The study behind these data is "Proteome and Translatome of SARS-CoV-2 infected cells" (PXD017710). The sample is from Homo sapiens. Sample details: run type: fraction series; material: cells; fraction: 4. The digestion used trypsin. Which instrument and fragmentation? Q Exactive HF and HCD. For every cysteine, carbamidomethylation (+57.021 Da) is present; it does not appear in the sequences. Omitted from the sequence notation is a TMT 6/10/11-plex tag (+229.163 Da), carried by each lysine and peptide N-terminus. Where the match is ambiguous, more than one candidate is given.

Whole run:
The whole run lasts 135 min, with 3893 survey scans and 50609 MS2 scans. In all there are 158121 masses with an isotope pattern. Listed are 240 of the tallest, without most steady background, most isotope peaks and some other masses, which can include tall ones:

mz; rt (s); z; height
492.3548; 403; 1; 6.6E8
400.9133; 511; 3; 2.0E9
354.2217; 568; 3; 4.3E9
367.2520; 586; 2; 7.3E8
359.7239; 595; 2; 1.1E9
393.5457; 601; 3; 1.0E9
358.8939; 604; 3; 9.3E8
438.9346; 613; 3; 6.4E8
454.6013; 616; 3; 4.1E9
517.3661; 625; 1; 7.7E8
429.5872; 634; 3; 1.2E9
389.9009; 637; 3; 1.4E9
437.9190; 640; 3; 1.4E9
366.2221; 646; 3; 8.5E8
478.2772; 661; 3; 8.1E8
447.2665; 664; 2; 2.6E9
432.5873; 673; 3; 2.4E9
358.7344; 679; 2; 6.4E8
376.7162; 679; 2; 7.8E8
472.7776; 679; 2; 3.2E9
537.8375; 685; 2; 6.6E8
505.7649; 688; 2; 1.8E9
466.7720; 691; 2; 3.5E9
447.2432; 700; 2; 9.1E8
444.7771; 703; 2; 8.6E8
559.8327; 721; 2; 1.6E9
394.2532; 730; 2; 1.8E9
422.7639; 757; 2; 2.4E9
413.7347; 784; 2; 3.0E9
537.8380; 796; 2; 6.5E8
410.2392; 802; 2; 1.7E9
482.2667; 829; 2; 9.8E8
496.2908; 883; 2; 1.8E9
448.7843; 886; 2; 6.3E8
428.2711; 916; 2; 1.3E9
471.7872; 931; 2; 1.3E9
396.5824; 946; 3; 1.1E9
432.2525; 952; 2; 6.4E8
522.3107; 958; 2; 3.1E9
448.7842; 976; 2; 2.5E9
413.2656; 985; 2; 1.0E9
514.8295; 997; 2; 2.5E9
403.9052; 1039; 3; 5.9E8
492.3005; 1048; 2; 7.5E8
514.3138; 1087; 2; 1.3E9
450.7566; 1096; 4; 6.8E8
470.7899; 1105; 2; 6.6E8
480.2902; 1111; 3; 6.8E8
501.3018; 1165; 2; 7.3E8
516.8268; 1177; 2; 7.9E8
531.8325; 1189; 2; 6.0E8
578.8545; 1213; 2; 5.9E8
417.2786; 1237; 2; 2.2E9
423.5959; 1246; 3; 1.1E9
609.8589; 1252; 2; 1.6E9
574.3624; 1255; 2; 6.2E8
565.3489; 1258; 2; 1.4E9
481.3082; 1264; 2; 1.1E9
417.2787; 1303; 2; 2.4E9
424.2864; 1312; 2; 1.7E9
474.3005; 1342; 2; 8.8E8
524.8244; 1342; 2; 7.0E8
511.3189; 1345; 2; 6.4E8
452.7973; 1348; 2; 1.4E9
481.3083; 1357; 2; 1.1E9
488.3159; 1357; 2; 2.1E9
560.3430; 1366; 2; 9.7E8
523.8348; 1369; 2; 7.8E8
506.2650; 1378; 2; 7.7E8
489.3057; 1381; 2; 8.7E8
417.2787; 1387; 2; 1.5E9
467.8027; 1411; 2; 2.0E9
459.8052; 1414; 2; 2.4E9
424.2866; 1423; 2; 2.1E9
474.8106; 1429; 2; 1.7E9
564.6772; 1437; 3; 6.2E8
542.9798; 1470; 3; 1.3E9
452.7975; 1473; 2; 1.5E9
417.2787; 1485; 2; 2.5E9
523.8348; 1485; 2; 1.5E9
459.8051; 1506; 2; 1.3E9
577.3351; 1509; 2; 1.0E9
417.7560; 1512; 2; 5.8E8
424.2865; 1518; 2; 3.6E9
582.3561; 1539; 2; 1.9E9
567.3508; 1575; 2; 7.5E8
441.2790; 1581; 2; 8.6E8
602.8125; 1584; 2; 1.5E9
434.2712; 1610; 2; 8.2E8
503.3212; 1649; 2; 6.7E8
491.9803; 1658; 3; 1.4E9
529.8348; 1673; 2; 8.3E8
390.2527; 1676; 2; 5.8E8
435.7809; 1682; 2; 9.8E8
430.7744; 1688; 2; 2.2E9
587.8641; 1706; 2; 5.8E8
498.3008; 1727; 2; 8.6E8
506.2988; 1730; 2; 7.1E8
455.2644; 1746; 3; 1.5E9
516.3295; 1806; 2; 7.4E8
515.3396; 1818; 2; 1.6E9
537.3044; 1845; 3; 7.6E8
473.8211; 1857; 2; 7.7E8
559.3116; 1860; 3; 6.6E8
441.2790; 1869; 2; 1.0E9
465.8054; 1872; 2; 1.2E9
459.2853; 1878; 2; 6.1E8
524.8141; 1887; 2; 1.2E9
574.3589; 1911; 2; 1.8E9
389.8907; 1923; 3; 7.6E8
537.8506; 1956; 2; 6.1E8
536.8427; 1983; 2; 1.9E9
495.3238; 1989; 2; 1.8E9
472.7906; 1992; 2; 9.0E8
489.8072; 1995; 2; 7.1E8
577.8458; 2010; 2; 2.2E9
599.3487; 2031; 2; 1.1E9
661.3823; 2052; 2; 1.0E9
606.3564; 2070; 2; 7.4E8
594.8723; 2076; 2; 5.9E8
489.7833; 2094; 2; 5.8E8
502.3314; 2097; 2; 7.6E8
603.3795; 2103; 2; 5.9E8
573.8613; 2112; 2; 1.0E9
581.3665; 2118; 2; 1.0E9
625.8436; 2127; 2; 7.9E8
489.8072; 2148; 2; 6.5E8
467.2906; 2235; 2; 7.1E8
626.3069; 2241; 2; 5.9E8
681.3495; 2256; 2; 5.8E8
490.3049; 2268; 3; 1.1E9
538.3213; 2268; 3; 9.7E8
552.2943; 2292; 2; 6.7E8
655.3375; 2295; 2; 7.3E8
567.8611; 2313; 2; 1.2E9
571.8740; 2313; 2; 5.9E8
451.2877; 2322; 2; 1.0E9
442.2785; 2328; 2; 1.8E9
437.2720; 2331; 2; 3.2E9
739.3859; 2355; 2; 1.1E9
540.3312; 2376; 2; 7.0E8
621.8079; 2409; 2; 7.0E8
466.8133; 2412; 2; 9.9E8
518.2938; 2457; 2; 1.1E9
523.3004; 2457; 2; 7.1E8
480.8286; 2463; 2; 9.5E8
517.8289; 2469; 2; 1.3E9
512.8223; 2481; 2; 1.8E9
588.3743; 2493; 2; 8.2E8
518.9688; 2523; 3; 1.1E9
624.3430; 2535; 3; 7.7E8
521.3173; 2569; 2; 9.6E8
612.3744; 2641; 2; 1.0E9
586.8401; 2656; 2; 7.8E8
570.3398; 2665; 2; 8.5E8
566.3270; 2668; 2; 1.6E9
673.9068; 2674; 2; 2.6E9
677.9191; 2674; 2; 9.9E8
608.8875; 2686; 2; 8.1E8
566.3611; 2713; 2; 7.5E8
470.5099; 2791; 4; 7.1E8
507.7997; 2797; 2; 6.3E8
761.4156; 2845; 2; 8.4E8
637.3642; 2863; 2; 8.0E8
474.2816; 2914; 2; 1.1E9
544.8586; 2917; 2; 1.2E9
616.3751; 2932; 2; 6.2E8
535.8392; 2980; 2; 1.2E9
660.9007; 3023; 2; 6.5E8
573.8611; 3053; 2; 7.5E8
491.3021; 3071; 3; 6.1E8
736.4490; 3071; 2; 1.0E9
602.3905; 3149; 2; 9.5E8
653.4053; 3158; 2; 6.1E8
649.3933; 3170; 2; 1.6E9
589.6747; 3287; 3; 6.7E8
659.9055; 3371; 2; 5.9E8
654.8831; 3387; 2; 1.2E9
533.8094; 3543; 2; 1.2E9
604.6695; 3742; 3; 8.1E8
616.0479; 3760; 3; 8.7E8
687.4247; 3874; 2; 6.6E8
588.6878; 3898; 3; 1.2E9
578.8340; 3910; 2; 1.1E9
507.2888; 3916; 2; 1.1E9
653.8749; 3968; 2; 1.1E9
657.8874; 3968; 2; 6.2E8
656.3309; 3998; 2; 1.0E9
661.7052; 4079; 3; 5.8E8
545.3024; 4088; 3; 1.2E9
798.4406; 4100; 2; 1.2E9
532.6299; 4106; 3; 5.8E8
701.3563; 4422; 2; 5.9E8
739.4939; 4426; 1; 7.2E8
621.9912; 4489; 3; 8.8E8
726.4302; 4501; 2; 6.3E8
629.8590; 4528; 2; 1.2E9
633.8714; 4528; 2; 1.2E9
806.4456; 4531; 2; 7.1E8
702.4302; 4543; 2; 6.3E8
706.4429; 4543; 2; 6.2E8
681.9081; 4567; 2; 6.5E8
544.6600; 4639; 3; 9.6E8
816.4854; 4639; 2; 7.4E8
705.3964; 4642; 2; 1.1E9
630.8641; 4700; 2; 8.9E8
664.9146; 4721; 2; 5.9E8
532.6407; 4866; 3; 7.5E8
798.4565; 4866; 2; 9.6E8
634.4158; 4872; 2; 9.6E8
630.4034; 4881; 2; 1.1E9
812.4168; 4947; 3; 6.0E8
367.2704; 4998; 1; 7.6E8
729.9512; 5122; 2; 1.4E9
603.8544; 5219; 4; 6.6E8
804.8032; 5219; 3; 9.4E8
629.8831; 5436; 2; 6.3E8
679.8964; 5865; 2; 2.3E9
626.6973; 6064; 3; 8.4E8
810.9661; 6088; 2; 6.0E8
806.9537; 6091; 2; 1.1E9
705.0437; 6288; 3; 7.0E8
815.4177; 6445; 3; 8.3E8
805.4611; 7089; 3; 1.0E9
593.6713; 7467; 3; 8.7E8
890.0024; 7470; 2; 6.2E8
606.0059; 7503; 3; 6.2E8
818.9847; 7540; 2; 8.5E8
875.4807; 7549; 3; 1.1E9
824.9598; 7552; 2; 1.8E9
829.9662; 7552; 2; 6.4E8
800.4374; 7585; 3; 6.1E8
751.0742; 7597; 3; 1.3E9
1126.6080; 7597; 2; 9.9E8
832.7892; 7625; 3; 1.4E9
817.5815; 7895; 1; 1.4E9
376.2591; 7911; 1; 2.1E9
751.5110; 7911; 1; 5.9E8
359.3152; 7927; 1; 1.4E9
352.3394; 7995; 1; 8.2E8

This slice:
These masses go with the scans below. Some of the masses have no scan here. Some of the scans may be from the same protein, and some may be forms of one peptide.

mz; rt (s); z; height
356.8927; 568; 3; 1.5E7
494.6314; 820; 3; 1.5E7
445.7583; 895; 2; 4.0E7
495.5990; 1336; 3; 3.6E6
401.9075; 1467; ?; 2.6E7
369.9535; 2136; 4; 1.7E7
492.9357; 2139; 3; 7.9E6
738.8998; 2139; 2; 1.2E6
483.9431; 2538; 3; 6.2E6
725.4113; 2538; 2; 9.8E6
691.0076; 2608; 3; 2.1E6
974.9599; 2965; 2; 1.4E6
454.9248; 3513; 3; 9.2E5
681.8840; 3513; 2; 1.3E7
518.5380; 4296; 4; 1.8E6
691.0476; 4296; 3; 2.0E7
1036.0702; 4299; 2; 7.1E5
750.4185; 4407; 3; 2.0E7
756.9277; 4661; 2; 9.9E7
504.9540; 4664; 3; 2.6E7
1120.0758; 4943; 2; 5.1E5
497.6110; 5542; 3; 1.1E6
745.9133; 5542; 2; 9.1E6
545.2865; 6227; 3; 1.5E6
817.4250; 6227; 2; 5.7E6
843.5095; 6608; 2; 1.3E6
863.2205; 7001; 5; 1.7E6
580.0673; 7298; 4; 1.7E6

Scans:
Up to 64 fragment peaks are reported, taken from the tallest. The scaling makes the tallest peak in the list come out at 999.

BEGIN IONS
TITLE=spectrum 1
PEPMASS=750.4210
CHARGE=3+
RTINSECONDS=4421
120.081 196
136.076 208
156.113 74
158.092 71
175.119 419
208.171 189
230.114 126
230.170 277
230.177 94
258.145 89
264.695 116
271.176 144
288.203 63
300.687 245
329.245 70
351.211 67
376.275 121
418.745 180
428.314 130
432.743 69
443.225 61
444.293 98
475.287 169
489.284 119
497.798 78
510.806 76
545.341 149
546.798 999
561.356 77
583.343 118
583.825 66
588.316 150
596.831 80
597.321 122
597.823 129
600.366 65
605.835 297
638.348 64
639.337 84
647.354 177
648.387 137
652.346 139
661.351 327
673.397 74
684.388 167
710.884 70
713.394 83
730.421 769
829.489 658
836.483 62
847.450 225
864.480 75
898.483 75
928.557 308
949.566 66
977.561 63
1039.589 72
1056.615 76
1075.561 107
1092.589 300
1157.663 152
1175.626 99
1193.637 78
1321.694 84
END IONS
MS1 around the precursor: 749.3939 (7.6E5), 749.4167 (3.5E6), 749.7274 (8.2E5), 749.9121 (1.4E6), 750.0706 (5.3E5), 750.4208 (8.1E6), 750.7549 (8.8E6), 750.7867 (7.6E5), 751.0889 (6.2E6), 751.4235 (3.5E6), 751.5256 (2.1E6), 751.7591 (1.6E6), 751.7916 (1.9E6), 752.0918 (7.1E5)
Peptide matches:
#1 VRDTYLDTQVVGQTGVIR (prob. 99%)
Marked peaks:
  546.798 b7^2
  730.421 y7
  829.489 y8
  175.119 y1
  661.351 b9^2
  928.557 y9
  1092.589 b7
  230.170 intact tag
  300.687 b3^2
  847.450 b5-17
  136.076 immonium Y
  684.388 b4-17
  1157.663 y11
  588.316 b8-18^2
  545.341 y5
  271.176 y2-17
  652.346 b9-18^2
  597.823 b8^2 M+1
  230.114 internal TQ
  597.321 b8^2
  489.284 b6^2
  583.343 b3-17
  1075.561 b7-17
  1175.626 b8-18
  444.293 y4
  258.145 internal TGV
  1321.694 b9
  713.394 y7-17
  1193.637 b8
  1056.615 y10
  864.480 b5
  673.397 y6
  1039.589 y10-17
  158.092 y1-17
  710.884 b10^2
  432.743 b5^2
  351.211 b4^2
  949.566 a6
  600.366 b3
  288.203 y2
  977.561 b6
  836.483 a5

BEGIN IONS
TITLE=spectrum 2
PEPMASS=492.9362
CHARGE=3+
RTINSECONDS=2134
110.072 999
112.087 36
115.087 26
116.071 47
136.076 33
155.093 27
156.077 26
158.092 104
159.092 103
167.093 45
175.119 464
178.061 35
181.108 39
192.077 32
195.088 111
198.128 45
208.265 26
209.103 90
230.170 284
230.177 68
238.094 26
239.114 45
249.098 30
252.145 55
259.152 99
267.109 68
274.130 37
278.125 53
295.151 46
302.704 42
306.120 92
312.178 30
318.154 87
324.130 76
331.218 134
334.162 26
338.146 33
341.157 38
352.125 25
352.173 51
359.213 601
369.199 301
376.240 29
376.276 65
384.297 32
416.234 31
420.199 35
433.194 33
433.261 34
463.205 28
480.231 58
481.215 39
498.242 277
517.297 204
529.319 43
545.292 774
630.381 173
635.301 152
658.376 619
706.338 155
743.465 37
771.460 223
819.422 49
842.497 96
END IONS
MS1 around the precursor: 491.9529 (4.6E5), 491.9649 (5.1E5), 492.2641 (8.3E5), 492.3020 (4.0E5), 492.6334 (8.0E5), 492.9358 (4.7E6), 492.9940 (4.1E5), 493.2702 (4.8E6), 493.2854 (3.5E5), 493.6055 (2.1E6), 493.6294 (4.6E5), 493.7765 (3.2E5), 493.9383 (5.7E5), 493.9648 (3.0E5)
Peptide matches:
#1 EWLLAHEGHR (prob. 99%)
Marked peaks:
  110.072 immonium H
  545.292 b2
  658.376 b3
  359.213 b1
  175.119 y1
  369.199 y3
  230.170 intact tag
  498.242 y4
  771.460 b4
  517.297 a2
  630.381 a3
  706.338 y6
  635.301 y5
  331.218 a1
  195.088 internal GH
  158.092 y1-17
  159.092 immonium W
  842.497 b5
  306.120 internal HEG-18
  209.103 internal AH
  318.154 y5^2
  324.130 internal HEG
  267.109 internal HE
  480.231 y4-18
  352.173 y3-17
  819.422 y7
  295.151 y2-17
  167.093 internal GH-28
  239.114 internal HE-28
  181.108 internal AH-28
  481.215 y4-17
  743.465 a4
  112.087 immonium R-17
  338.146 internal AHE
  249.098 internal HE-18
  312.178 y2

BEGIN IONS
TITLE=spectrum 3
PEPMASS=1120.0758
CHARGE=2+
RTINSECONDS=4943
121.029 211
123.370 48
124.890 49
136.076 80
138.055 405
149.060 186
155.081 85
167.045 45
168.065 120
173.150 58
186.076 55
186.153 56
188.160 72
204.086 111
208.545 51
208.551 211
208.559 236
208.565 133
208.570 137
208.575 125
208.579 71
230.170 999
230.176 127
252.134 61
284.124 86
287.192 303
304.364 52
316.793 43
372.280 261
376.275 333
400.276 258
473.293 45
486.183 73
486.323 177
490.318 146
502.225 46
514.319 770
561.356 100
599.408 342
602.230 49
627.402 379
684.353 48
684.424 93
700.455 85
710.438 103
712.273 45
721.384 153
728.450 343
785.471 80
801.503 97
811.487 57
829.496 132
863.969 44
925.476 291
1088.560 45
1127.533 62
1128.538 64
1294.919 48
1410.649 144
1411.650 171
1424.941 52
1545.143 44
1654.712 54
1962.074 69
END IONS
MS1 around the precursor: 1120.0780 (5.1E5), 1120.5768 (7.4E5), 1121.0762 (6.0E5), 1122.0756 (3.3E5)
Peptide matches:
#1 GLNLTTPGESDGFCANK (prob. 99%)
Marked peaks:
  230.170 intact tag
  514.319 b3
  627.402 b4
  728.450 b5
  599.408 a4
  376.275 y1
  287.192 b1
  925.476 y6
  372.280 a2
  400.276 b2
  486.323 a3
  1411.650 y11 M+1
  721.384 y4
  490.318 y2
  1410.649 y11
  829.496 b6
  710.438 b5-18
  561.356 y3
  801.503 a6
  284.124 internal PGE
  155.081 internal PG
  700.455 a5
  486.183 internal PGESD
  1128.538 y8 M+1
  1127.533 y8
  811.487 b6-18
  473.293 y2-17

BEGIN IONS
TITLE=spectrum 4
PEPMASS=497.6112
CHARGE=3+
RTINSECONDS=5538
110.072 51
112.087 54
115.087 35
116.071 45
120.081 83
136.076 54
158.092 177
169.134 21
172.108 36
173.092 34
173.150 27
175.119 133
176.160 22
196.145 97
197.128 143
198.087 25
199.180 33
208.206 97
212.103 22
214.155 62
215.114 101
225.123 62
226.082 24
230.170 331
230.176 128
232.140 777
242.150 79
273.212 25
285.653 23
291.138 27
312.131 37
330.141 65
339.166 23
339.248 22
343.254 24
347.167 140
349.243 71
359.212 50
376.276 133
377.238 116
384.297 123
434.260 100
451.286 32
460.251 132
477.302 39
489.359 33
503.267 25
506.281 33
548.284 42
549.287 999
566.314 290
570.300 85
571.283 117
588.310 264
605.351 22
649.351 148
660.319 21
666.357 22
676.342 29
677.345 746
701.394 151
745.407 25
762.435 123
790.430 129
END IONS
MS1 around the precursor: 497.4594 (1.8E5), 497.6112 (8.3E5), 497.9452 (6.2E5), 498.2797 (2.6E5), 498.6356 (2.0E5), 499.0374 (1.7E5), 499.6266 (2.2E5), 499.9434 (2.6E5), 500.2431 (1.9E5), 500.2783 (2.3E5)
Peptide matches:
#1 FGDQLLQIDGR (prob. 99%)
Marked peaks:
  549.287 b3
  232.140 y2
  677.345 b4
  230.170 intact tag
  588.310 y5
  158.092 y1-17
  701.394 y6
  649.351 a4
  347.167 y3
  175.119 y1
  460.251 y4
  790.430 b5
  762.435 a5
  571.283 y5-17
  377.238 b1
  215.114 y2-17
  434.260 b2
  570.300 y5-18
  120.081 immonium F
  242.150 internal QL
  349.243 a1
  330.141 y3-17
  214.155 internal QL-28
  112.087 immonium R-17
  285.653 y5-18^2
  660.319 b4-17

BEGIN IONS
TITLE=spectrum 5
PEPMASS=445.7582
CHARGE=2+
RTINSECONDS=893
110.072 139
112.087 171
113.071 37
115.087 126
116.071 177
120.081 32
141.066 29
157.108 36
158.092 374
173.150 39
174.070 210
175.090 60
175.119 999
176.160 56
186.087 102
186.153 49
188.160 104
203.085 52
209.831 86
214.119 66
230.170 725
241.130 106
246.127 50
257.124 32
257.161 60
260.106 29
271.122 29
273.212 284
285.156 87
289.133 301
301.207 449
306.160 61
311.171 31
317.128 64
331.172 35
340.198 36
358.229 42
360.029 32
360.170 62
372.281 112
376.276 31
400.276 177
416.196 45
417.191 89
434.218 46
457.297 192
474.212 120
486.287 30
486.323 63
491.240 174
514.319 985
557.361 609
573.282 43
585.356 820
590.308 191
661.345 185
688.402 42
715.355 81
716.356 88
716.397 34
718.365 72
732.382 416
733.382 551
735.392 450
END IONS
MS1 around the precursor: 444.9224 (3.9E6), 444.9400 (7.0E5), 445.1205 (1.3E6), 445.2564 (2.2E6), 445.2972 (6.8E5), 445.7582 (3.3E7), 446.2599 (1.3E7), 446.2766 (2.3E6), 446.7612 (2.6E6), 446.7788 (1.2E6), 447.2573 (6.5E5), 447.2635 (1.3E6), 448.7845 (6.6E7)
Peptide matches:
#1 AVGGAMR (prob. 99%)
Marked peaks:
  175.119 y1
  514.319 b4
  585.356 b5
  230.170 intact tag
  557.361 a5
  301.207 b1
  158.092 y1-17
  289.133 y2-17
  273.212 a1
  457.297 b3
  590.308 y6
  400.276 b2
  491.240 y5
  112.087 immonium R-17
  474.212 y5-17
  372.281 a2
  186.087 internal GGA
  417.191 y4-17
  285.156 internal VGGA
  214.119 internal VGG
  317.128 internal GGAM
  486.323 a4
  360.170 y3-17
  306.160 y2
  175.090 internal AM-28
  203.085 internal AM
  434.218 y4
  573.282 y6-17
  688.402 a6
  157.108 y1-18
  716.397 b6
  260.106 internal GAM

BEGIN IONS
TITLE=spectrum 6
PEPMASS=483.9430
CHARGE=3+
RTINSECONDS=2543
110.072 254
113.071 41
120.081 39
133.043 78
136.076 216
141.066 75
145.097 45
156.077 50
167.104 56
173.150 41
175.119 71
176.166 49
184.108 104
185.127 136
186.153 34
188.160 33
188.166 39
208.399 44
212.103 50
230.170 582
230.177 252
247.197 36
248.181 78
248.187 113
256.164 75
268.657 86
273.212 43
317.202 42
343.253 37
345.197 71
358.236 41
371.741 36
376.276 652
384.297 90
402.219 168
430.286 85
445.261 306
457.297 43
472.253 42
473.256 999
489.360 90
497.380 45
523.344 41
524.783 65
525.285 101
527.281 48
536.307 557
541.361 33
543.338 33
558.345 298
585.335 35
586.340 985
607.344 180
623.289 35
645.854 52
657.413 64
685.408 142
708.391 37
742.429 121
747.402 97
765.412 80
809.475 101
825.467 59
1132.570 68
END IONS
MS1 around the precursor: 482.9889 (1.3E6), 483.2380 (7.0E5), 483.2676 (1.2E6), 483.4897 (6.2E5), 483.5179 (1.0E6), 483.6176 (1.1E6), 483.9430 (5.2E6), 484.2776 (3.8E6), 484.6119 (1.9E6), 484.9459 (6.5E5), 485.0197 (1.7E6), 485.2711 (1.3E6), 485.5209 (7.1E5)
Peptide matches:
#1 DGALVGTACK (prob. 99%)
Marked peaks:
  473.256 b3
  586.340 b4
  376.276 y1
  230.170 intact tag
  536.307 y2
  445.261 a3
  558.345 a4
  607.344 y3
  402.219 b2
  685.408 b5
  185.127 internal AL
  742.429 b6
  747.402 y5-18
  268.657 y2^2
  765.412 y5
  133.043 immonium C(cam)
  345.197 b1
  657.413 a5
  825.467 b7-18
  317.202 a1
  708.391 y4

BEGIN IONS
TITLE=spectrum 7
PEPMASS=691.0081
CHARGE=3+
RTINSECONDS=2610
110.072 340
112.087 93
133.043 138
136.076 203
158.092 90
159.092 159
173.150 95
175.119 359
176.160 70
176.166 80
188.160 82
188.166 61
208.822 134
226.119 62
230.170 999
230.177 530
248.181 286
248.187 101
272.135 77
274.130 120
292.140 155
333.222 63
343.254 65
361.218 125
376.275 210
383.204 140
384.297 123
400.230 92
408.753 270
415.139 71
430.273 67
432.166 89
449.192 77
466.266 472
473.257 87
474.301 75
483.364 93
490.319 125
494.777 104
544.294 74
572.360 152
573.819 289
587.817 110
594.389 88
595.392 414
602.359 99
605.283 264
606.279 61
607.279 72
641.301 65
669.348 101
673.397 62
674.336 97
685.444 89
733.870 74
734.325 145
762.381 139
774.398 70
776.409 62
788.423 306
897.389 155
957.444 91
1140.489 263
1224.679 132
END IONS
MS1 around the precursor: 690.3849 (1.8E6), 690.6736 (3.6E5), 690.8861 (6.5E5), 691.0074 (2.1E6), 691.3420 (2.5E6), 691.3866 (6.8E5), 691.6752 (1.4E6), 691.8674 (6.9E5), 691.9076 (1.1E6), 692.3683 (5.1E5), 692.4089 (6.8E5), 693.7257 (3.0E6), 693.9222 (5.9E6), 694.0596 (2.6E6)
Peptide matches:
#1 KNDDGWYEGVCNR (prob. 99%)
Marked peaks:
  230.170 intact tag
  466.266 b4^2
  175.119 y1
  408.753 b3^2
  605.283 y5
  1140.489 y9
  136.076 immonium Y
  159.092 immonium W
  897.389 y7
  734.325 y6
  762.381 b9^2
  133.043 immonium C(cam)
  587.817 b6^2
  494.777 b5^2
  669.348 b7^2
  112.087 immonium R-17
  158.092 y1-17
  432.166 y3-17
  272.135 y2-17
  449.192 y3
  733.870 b8^2

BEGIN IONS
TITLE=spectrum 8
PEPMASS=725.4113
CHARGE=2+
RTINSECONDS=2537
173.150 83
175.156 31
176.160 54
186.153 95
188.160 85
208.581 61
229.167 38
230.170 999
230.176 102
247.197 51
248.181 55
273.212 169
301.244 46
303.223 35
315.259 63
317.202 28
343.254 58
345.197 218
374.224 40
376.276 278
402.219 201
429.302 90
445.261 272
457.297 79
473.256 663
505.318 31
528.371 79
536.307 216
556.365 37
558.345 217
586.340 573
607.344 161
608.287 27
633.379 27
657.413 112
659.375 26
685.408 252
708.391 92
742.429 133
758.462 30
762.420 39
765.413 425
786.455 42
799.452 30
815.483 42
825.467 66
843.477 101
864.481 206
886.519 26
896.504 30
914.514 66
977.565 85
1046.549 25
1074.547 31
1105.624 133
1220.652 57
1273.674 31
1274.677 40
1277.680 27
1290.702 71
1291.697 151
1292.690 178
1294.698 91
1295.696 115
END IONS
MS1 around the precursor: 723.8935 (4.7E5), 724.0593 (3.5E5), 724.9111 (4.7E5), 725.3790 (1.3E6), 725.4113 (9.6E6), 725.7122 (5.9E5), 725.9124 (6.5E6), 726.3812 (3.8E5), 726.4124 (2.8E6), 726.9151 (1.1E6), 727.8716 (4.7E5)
Same neutral mass as scan 6, in a different charge state and at about the same time. Shared peaks include that scan's b4, b5, b6, y1, y2, y3, y4 and y5.
Peptide matches:
#1 DGALVGTACK (prob. 99%)
Marked peaks:
  230.170 intact tag
  473.256 b3
  586.340 b4
  765.413 y5
  376.276 y1
  445.261 a3
  685.408 b5
  345.197 b1
  558.345 a4
  536.307 y2
  864.481 y6
  402.219 b2
  607.344 y3
  742.429 b6
  1105.624 y9
  657.413 a5
  843.477 b7
  708.391 y4
  977.565 y7
  914.514 b8
  825.467 b7-18
  815.483 a7
  374.224 a2
  1074.547 b9
  896.504 b8-18
  317.202 a1
  886.519 a8
  1046.549 a9

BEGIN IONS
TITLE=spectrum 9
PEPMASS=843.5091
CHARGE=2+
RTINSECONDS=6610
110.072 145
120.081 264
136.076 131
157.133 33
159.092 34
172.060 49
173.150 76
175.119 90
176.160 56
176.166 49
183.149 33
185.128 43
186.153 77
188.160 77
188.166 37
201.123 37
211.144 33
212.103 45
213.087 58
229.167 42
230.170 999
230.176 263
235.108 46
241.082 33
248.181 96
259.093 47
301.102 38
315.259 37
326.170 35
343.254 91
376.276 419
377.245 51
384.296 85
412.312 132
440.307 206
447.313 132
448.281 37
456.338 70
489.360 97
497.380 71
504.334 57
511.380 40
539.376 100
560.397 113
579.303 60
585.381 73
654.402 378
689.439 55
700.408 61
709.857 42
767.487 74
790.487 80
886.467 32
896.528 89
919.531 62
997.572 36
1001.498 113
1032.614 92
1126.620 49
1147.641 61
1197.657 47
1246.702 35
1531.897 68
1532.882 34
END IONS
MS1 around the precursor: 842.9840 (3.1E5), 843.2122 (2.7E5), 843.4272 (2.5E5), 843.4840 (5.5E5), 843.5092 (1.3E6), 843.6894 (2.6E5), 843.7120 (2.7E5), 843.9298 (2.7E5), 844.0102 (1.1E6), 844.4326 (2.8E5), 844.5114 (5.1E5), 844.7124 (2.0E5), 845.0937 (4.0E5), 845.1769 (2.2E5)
Peptide matches:
#1 PLVDIETEALK (prob. 99%)
Marked peaks:
  230.170 intact tag
  376.276 y1
  654.402 b4
  440.307 b2
  412.312 a2
  560.397 y3
  539.376 b3
  489.360 y2
  1032.614 y7
  896.528 b6
  790.487 y5
  767.487 b5
  919.531 y6
  1147.641 y8
  689.439 y4
  1126.620 b8
  1197.657 b9
  511.380 a3
  997.572 b7
  1246.702 y9

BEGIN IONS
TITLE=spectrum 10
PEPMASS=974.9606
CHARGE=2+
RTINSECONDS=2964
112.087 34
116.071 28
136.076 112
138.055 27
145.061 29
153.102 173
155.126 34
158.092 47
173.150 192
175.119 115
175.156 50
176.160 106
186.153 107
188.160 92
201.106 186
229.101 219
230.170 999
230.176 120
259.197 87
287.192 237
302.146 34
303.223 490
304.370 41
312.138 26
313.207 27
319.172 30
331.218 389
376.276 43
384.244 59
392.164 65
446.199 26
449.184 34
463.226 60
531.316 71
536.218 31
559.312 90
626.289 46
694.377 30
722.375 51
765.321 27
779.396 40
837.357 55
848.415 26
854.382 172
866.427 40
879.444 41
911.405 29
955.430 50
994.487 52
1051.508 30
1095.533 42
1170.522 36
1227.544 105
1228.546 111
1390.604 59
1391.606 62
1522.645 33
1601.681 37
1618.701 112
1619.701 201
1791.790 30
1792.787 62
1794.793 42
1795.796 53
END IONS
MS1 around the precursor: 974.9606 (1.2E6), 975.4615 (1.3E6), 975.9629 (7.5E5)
Peptide matches:
#1 TPMYGSQTPMYGSGSR (prob. 99%)
Marked peaks:
  230.170 intact tag
  303.223 a1
  331.218 b1
  1619.701 y15 M+1
  854.382 y8
  175.119 y1
  136.076 immonium Y
  1618.701 y15
  1228.546 y12 M+1
  1227.544 y12
  559.312 b3
  531.316 a3
  392.164 internal PMY
  1391.606 y13 M+1
  463.226 y5
  1390.604 y13
  837.357 y8-17
  994.487 b7
  722.375 b4
  955.430 y9
  158.092 y1-17
  626.289 y6
  1095.533 b8
  866.427 b6
  779.396 b5
  1601.681 y15-17
  1170.522 y11
  449.184 internal PMYG
  302.146 y3-17
  112.087 immonium R-17
  536.218 internal PMYGS
  694.377 a4
  319.172 y3
  446.199 y5-17
  848.415 b6-18

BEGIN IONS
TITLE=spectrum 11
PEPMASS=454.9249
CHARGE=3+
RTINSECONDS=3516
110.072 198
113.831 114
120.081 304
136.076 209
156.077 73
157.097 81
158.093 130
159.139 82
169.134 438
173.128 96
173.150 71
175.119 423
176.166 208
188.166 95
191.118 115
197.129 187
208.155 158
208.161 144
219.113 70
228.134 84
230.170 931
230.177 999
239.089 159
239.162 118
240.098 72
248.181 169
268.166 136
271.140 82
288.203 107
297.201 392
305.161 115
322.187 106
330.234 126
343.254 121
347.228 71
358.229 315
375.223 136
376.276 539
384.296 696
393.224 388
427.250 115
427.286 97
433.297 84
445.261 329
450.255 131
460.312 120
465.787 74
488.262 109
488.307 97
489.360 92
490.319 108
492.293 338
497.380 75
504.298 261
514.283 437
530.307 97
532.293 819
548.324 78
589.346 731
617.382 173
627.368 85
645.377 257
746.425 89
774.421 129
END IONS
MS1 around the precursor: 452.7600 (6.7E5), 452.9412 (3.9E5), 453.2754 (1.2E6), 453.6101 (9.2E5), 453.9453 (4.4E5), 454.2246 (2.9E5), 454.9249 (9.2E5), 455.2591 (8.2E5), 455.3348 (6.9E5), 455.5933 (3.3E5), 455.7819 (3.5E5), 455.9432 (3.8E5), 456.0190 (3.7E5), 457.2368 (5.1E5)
Peptide matches:
#1 QSSLEPVAFR (prob. 99%)
Marked peaks:
  230.170 intact tag
  532.293 b3
  589.346 y5
  514.283 b3-18
  175.119 y1
  393.224 y3
  492.293 y4
  445.261 b2
  358.229 b1
  120.081 immonium F
  504.298 a3
  645.377 b4
  617.382 a4
  268.166 internal PVA
  158.093 y1-17
  774.421 b5
  330.234 a1
  427.250 b2-18
  305.161 y2-17
  322.187 y2
  746.425 a5
  627.368 b4-18

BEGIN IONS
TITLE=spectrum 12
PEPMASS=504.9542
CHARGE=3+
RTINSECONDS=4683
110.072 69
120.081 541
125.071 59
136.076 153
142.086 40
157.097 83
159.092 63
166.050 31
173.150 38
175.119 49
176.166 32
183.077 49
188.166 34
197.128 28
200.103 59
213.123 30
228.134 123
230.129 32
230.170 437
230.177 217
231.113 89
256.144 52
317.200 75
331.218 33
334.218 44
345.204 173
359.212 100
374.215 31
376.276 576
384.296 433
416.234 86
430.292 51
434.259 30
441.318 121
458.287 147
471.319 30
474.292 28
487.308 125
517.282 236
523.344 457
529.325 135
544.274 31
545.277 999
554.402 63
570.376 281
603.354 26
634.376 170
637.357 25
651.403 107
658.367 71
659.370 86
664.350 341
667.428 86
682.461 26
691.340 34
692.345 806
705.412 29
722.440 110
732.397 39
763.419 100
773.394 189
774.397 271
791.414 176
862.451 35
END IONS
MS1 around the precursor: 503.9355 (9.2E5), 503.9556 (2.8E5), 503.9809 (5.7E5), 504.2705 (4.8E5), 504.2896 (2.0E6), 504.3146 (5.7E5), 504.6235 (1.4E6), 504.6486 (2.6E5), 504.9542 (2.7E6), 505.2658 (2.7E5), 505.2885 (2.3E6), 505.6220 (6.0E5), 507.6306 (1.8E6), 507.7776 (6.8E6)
Peptide matches:
#1 EGEFVAQFK (prob. 99%)
Marked peaks:
  545.277 b3
  692.345 b4
  376.276 y1
  120.081 immonium F
  523.344 y2
  230.170 intact tag
  664.350 a4
  517.282 a3
  791.414 b5
  634.376 y3-17
  722.440 y4
  651.403 y3
  359.212 b1
  763.419 a5
  416.234 b2
  200.103 internal AQ
  862.451 b6
  331.218 a1
  705.412 y4-17

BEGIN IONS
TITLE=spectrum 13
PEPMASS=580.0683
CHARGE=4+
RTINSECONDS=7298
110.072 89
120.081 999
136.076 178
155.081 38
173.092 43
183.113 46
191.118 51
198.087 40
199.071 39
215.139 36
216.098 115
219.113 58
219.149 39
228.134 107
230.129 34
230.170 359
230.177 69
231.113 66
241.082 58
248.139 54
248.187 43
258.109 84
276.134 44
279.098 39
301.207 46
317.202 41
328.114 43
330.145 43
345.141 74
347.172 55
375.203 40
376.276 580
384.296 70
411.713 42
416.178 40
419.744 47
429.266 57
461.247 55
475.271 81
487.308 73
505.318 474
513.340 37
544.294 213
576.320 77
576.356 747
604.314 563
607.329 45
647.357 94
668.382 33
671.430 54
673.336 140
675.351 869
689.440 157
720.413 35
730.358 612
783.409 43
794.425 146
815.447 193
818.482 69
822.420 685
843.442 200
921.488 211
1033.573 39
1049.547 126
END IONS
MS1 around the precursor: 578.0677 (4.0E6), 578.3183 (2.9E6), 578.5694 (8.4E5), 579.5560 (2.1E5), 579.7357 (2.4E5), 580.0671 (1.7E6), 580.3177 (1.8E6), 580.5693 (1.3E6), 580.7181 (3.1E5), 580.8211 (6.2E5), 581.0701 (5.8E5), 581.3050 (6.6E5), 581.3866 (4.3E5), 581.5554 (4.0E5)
Peptide matches: no confident match

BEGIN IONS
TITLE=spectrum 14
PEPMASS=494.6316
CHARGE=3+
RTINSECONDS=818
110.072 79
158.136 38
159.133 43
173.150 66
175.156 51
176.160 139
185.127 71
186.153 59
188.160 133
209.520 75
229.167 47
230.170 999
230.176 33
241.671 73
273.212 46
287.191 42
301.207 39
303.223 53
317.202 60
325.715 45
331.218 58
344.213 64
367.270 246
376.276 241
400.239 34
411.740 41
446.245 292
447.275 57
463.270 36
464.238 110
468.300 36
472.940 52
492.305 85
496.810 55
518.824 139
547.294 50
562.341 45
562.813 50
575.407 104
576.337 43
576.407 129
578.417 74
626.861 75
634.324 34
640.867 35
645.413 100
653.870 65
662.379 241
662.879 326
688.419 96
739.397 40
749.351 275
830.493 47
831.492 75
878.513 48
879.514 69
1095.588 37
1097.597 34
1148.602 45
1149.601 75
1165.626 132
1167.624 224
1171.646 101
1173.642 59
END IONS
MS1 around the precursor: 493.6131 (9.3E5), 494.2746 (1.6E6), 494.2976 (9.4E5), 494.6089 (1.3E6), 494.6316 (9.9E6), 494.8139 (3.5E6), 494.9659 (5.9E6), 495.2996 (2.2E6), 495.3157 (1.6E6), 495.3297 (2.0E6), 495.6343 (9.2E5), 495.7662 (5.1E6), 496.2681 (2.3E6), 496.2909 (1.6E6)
Peptide matches:
#1 TDTSDKK (prob. 99%)
Marked peaks:
  230.170 intact tag
  446.245 b2
  749.351 b5
  367.270 y2^2
  376.276 y1
  518.824 y5^2
  331.218 b1
  303.223 a1
  547.294 b3
  576.337 y6^2
  468.300 y4^2
  634.324 b4

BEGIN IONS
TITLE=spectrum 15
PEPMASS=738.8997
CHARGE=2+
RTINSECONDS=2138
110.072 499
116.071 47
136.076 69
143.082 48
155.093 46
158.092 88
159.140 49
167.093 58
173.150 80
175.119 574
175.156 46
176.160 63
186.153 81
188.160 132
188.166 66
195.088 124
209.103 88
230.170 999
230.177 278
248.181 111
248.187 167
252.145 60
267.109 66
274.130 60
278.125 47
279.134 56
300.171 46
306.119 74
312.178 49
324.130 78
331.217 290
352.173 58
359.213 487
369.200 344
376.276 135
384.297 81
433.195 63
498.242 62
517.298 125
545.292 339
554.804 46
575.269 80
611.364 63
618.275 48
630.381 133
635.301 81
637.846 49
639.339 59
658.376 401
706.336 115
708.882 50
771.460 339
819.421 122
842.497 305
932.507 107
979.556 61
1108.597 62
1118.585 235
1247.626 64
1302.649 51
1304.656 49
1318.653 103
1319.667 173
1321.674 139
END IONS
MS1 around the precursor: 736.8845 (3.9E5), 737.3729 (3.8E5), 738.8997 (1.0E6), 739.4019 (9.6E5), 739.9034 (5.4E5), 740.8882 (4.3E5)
The same neutral mass as scan 2, at another charge and at about the same time. Recurring here: scan 2's b5, y1, y2, y3, y4, y5, y6 and y7.
Peptide matches:
#1 EWLLAHEGHR (prob. 99%)
Marked peaks:
  230.170 intact tag
  175.119 y1
  110.072 immonium H
  359.213 b1
  658.376 b3
  369.200 y3
  771.460 b4
  545.292 b2
  842.497 b5
  331.217 a1
  1118.585 y9
  630.381 a3
  517.298 a2
  195.088 internal GH
  819.421 y7
  706.336 y6
  932.507 y8
  158.092 y1-17
  209.103 internal AH
  635.301 y5
  324.130 internal HEG
  306.119 internal HEG-18
  267.109 internal HE
  1108.597 b7
  498.242 y4
  979.556 b6
  352.173 y3-17
  167.093 internal GH-28
  312.178 y2
  618.275 y5-17
  300.171 internal WL
  554.804 b7^2

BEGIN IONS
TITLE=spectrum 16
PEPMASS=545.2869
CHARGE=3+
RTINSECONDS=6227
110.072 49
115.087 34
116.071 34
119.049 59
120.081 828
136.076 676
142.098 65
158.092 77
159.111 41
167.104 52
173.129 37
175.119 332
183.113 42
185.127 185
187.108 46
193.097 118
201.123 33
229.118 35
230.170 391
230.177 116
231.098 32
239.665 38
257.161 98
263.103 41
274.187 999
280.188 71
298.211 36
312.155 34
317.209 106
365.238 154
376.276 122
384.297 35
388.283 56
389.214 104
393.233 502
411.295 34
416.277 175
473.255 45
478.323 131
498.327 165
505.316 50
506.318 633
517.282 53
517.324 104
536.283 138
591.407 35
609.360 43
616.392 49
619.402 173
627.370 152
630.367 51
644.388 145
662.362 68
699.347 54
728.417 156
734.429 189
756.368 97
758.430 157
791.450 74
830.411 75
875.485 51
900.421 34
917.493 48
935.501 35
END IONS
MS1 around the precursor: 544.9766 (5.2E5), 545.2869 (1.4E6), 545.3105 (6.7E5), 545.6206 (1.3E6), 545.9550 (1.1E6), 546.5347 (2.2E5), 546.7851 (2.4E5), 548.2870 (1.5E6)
Peptide matches:
#1 YILDGSGYFDVR (prob. 99%)
Marked peaks:
  274.187 y2
  120.081 immonium F
  136.076 immonium Y
  506.318 b2
  393.233 b1
  230.170 intact tag
  175.119 y1
  734.429 b4
  619.402 b3
  365.238 a1
  536.283 y4
  478.323 a2
  389.214 y3
  257.161 y2-17
  756.368 y6
  158.092 y1-17
  791.450 b5
  699.347 y5
  917.493 b7-18
  263.103 internal FD
  229.118 internal LD
  935.501 b7
  591.407 a3
  900.421 y8
  201.123 internal LD-28

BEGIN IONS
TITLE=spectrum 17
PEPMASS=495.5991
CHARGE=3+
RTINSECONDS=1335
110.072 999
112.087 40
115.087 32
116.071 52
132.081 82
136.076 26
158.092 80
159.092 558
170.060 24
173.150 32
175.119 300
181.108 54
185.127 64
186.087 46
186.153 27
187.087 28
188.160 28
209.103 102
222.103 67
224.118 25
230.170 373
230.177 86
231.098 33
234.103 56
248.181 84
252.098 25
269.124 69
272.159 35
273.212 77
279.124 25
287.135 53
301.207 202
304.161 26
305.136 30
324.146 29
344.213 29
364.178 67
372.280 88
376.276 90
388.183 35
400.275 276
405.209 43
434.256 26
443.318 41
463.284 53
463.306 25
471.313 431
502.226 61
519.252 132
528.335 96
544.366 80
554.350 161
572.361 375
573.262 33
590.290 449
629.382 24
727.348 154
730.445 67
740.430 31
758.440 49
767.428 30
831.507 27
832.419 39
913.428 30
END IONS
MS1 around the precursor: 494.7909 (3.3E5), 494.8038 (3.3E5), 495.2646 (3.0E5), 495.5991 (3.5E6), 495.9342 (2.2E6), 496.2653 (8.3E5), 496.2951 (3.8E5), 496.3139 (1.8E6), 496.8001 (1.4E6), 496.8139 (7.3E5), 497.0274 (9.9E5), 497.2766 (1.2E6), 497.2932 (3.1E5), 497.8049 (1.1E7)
Peptide matches:
#1 AVATWHANTER (prob. 99%)
Marked peaks:
  110.072 immonium H
  159.092 immonium W
  590.290 y5
  471.313 b3
  572.361 b4
  230.170 intact tag
  175.119 y1
  400.275 b2
  301.207 b1
  554.350 b4-18
  727.348 y6
  519.252 y4
  209.103 internal HA
  372.280 a2
  158.092 y1-17
  544.366 a4
  273.212 a1
  364.178 y6^2
  730.445 a5
  502.226 y4-17
  181.108 internal HA-28
  287.135 y2-17
  758.440 b5
  186.087 internal AN
  405.209 y3
  443.318 a3
  112.087 immonium R-17
  388.183 y3-17
  272.159 internal VAT
  573.262 y5-17
  231.098 internal TE
  740.430 b5-18
  913.428 y7
  324.146 internal WH
  304.161 y2

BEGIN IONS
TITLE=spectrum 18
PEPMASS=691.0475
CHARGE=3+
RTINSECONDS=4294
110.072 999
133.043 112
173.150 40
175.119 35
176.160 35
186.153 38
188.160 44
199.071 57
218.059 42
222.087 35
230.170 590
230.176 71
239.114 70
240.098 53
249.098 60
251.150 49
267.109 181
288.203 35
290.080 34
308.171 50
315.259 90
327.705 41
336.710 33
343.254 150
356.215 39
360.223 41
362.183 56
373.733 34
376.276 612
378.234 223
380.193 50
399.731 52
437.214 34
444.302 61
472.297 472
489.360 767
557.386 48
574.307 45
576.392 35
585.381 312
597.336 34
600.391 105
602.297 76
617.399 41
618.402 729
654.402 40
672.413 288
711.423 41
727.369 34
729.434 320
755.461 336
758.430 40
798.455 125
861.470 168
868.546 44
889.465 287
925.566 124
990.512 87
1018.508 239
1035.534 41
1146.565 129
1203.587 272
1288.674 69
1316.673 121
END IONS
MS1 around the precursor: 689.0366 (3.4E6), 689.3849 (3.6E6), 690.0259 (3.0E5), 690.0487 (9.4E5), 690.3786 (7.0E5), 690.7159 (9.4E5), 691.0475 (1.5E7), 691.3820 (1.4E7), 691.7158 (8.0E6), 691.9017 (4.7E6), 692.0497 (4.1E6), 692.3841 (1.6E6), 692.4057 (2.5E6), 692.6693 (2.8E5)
Peptide matches:
#1 LELSGCEQGLHEIK (prob. 99%)
Marked peaks:
  110.072 immonium H
  489.360 y2
  618.402 y3
  376.276 y1
  230.170 intact tag
  472.297 b2
  755.461 y4
  729.434 b5
  585.381 b3
  672.413 b4
  889.465 b6
  1203.587 b9
  1018.508 b7
  378.234 y4^2
  267.109 internal HE
  861.470 a6
  343.254 b1
  1146.565 b8
  925.566 y6
  1316.673 b10
  133.043 immonium C(cam)
  600.391 y3-18
  315.259 a1
  990.512 a7
  239.114 internal HE-28
  1288.674 a10
  444.302 a2
  249.098 internal HE-18
  362.183 internal LHE-18
  380.193 internal LHE
  308.171 internal GLH
  251.150 internal LH
  557.386 a3
  868.546 y5
  218.059 internal GC
  711.423 b5-18
  654.402 b4-18
  290.080 internal CE
  437.214 internal GLHE
  727.369 b11^2

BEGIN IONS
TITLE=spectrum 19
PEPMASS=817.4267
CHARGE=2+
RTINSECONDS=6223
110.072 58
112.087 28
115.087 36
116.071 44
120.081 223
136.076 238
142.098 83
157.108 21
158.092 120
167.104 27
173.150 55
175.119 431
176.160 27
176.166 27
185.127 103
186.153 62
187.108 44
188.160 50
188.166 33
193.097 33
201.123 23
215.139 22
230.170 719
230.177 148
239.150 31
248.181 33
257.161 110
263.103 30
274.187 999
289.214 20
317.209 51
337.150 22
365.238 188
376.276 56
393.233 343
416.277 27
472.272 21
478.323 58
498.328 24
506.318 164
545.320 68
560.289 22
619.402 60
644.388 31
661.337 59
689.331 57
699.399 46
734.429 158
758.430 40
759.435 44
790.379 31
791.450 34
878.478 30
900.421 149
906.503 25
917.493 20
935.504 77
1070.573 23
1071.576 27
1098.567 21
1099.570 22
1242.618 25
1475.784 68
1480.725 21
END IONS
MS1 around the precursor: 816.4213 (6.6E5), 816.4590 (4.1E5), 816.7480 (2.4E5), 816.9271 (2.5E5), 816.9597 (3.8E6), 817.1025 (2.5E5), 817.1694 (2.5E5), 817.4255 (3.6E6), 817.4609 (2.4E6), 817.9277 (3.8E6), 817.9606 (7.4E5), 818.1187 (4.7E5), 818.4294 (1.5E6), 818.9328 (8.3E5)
Same neutral mass as scan 16, in a different charge state and at about the same time. The peaks in common include that scan's b2, b3, b4, b5, b7, y1, y2 and y8.
Peptide matches:
#1 YILDGSGYFDVR (prob. 99%)
Marked peaks:
  274.187 y2
  230.170 intact tag
  175.119 y1
  393.233 b1
  136.076 immonium Y
  120.081 immonium F
  365.238 a1
  506.318 b2
  734.429 b4
  900.421 y8
  158.092 y1-17
  257.161 y2-17
  935.504 b7
  619.402 b3
  478.323 a2
  791.450 b5
  263.103 internal FD
  878.478 b6
  112.087 immonium R-17
  1071.576 a8 M+1
  1070.573 a8
  1099.570 b8 M+1
  157.108 y1-18
  1098.567 b8
  917.493 b7-18

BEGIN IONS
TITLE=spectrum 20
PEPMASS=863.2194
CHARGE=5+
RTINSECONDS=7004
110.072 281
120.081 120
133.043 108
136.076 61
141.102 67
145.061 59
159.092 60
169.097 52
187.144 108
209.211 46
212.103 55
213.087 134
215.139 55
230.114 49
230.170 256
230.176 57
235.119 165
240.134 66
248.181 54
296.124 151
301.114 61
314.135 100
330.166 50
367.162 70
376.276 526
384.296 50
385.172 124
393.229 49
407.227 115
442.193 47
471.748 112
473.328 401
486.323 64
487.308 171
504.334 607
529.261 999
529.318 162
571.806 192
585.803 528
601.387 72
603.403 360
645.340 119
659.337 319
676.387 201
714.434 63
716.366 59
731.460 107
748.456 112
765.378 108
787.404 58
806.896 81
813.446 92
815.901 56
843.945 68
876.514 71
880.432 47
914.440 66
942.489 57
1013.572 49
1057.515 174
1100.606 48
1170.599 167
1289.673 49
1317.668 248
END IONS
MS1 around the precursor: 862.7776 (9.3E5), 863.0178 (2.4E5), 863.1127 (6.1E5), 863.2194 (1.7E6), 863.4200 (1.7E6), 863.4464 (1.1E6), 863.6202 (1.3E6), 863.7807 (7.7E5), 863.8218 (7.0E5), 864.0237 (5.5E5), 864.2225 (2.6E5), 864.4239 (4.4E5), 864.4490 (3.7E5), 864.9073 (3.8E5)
Peptide matches:
#1 AVEFHEDLFPDTAGCVPATDPHSWWAGDNQQVQK picked at isotope +1 (prob. 90%)
Marked peaks:
  529.261 b7^2
  504.334 y2
  585.803 b8^2
  376.276 y1
  603.403 y3
  659.337 b9^2
  110.072 immonium H
  230.170 intact tag
  1317.668 b9
  676.387 b4
  1057.515 b7
  487.308 y2-17
  1170.599 b8
  235.119 internal PH
  529.318 b3
  296.124 internal PDT-18
  213.087 internal PD
  385.172 internal PDTA
  120.081 immonium F
  407.227 b5^2
  471.748 b6^2
  765.378 b11^2
  133.043 immonium C(cam)
  731.460 y4
  314.135 internal PDT
  813.446 b5
  806.896 b12-18^2
  141.102 internal PA-28
  486.323 y2-18
  714.434 y4-17
  159.092 immonium W
  942.489 b6
  815.901 b12^2
  212.103 internal TAG-18
  169.097 internal PA
  1289.673 a9
  230.114 internal TAG
  442.193 internal PDTAG

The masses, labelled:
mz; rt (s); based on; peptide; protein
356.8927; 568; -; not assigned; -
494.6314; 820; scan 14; TDTSDKK; YWHAQ
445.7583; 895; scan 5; AVGGAMR; MGMT
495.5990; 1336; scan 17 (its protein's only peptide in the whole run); AVATWHANTER; SMARCA2 (rests on one peptide)
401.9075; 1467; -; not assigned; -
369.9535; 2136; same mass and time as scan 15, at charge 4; EWLLAHEGHR; MGMT
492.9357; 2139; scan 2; EWLLAHEGHR; MGMT
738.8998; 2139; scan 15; EWLLAHEGHR; MGMT
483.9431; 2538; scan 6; DGALVGTACK; CORO7
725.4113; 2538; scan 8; DGALVGTACK; CORO7
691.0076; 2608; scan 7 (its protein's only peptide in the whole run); KNDDGWYEGVCNR; ABI1 (rests on one peptide)
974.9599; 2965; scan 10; TPMYGSQTPMYGSGSR; SUPT5H
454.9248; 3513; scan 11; QSSLEPVAFR; CORO7
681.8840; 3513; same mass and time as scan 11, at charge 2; QSSLEPVAFR; CORO7
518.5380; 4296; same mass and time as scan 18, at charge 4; LELSGCEQGLHEIK; MGMT
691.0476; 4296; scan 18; LELSGCEQGLHEIK; MGMT
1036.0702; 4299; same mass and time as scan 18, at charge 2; LELSGCEQGLHEIK; MGMT
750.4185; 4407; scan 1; VRDTYLDTQVVGQTGVIR; SUPT5H
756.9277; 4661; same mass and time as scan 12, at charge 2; EGEFVAQFK; PA2G4
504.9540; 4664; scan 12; EGEFVAQFK; PA2G4
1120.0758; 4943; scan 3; GLNLTTPGESDGFCANK; CORO7
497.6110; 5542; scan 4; FGDQLLQIDGR; SDCBP2
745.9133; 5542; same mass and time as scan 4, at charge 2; FGDQLLQIDGR; SDCBP2
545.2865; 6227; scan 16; YILDGSGYFDVR; ADI1
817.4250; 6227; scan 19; YILDGSGYFDVR; ADI1
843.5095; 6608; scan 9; PLVDIETEALK; DBT
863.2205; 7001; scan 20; AVEFHEDLFPDTAGCVPATDPHSWWAGDNQQVQK picked at isotope +1; CORO7
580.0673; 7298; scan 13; not assigned; -

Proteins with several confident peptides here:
- Scans 1 and 10: 2 peptides of Transcription elongation factor SPT5 (SUPT5H, O00267). These scans cover residues 768-783 and 988-1005 of its 1087 residues.
- Scans 2, 5, 15 and 18: 3 peptides of Methylated-DNA--protein-cysteine methyltransferase (MGMT, P16455). These scans cover residues 19-32, 129-135 and 166-175 of its 207 residues.
- Scans 3, 6, 8, 11 and 20: 4 peptides of Coronin-7 (CORO7, P57737). These scans cover residues 179-188, 349-382, 492-508 and 805-814 of its 925 residues.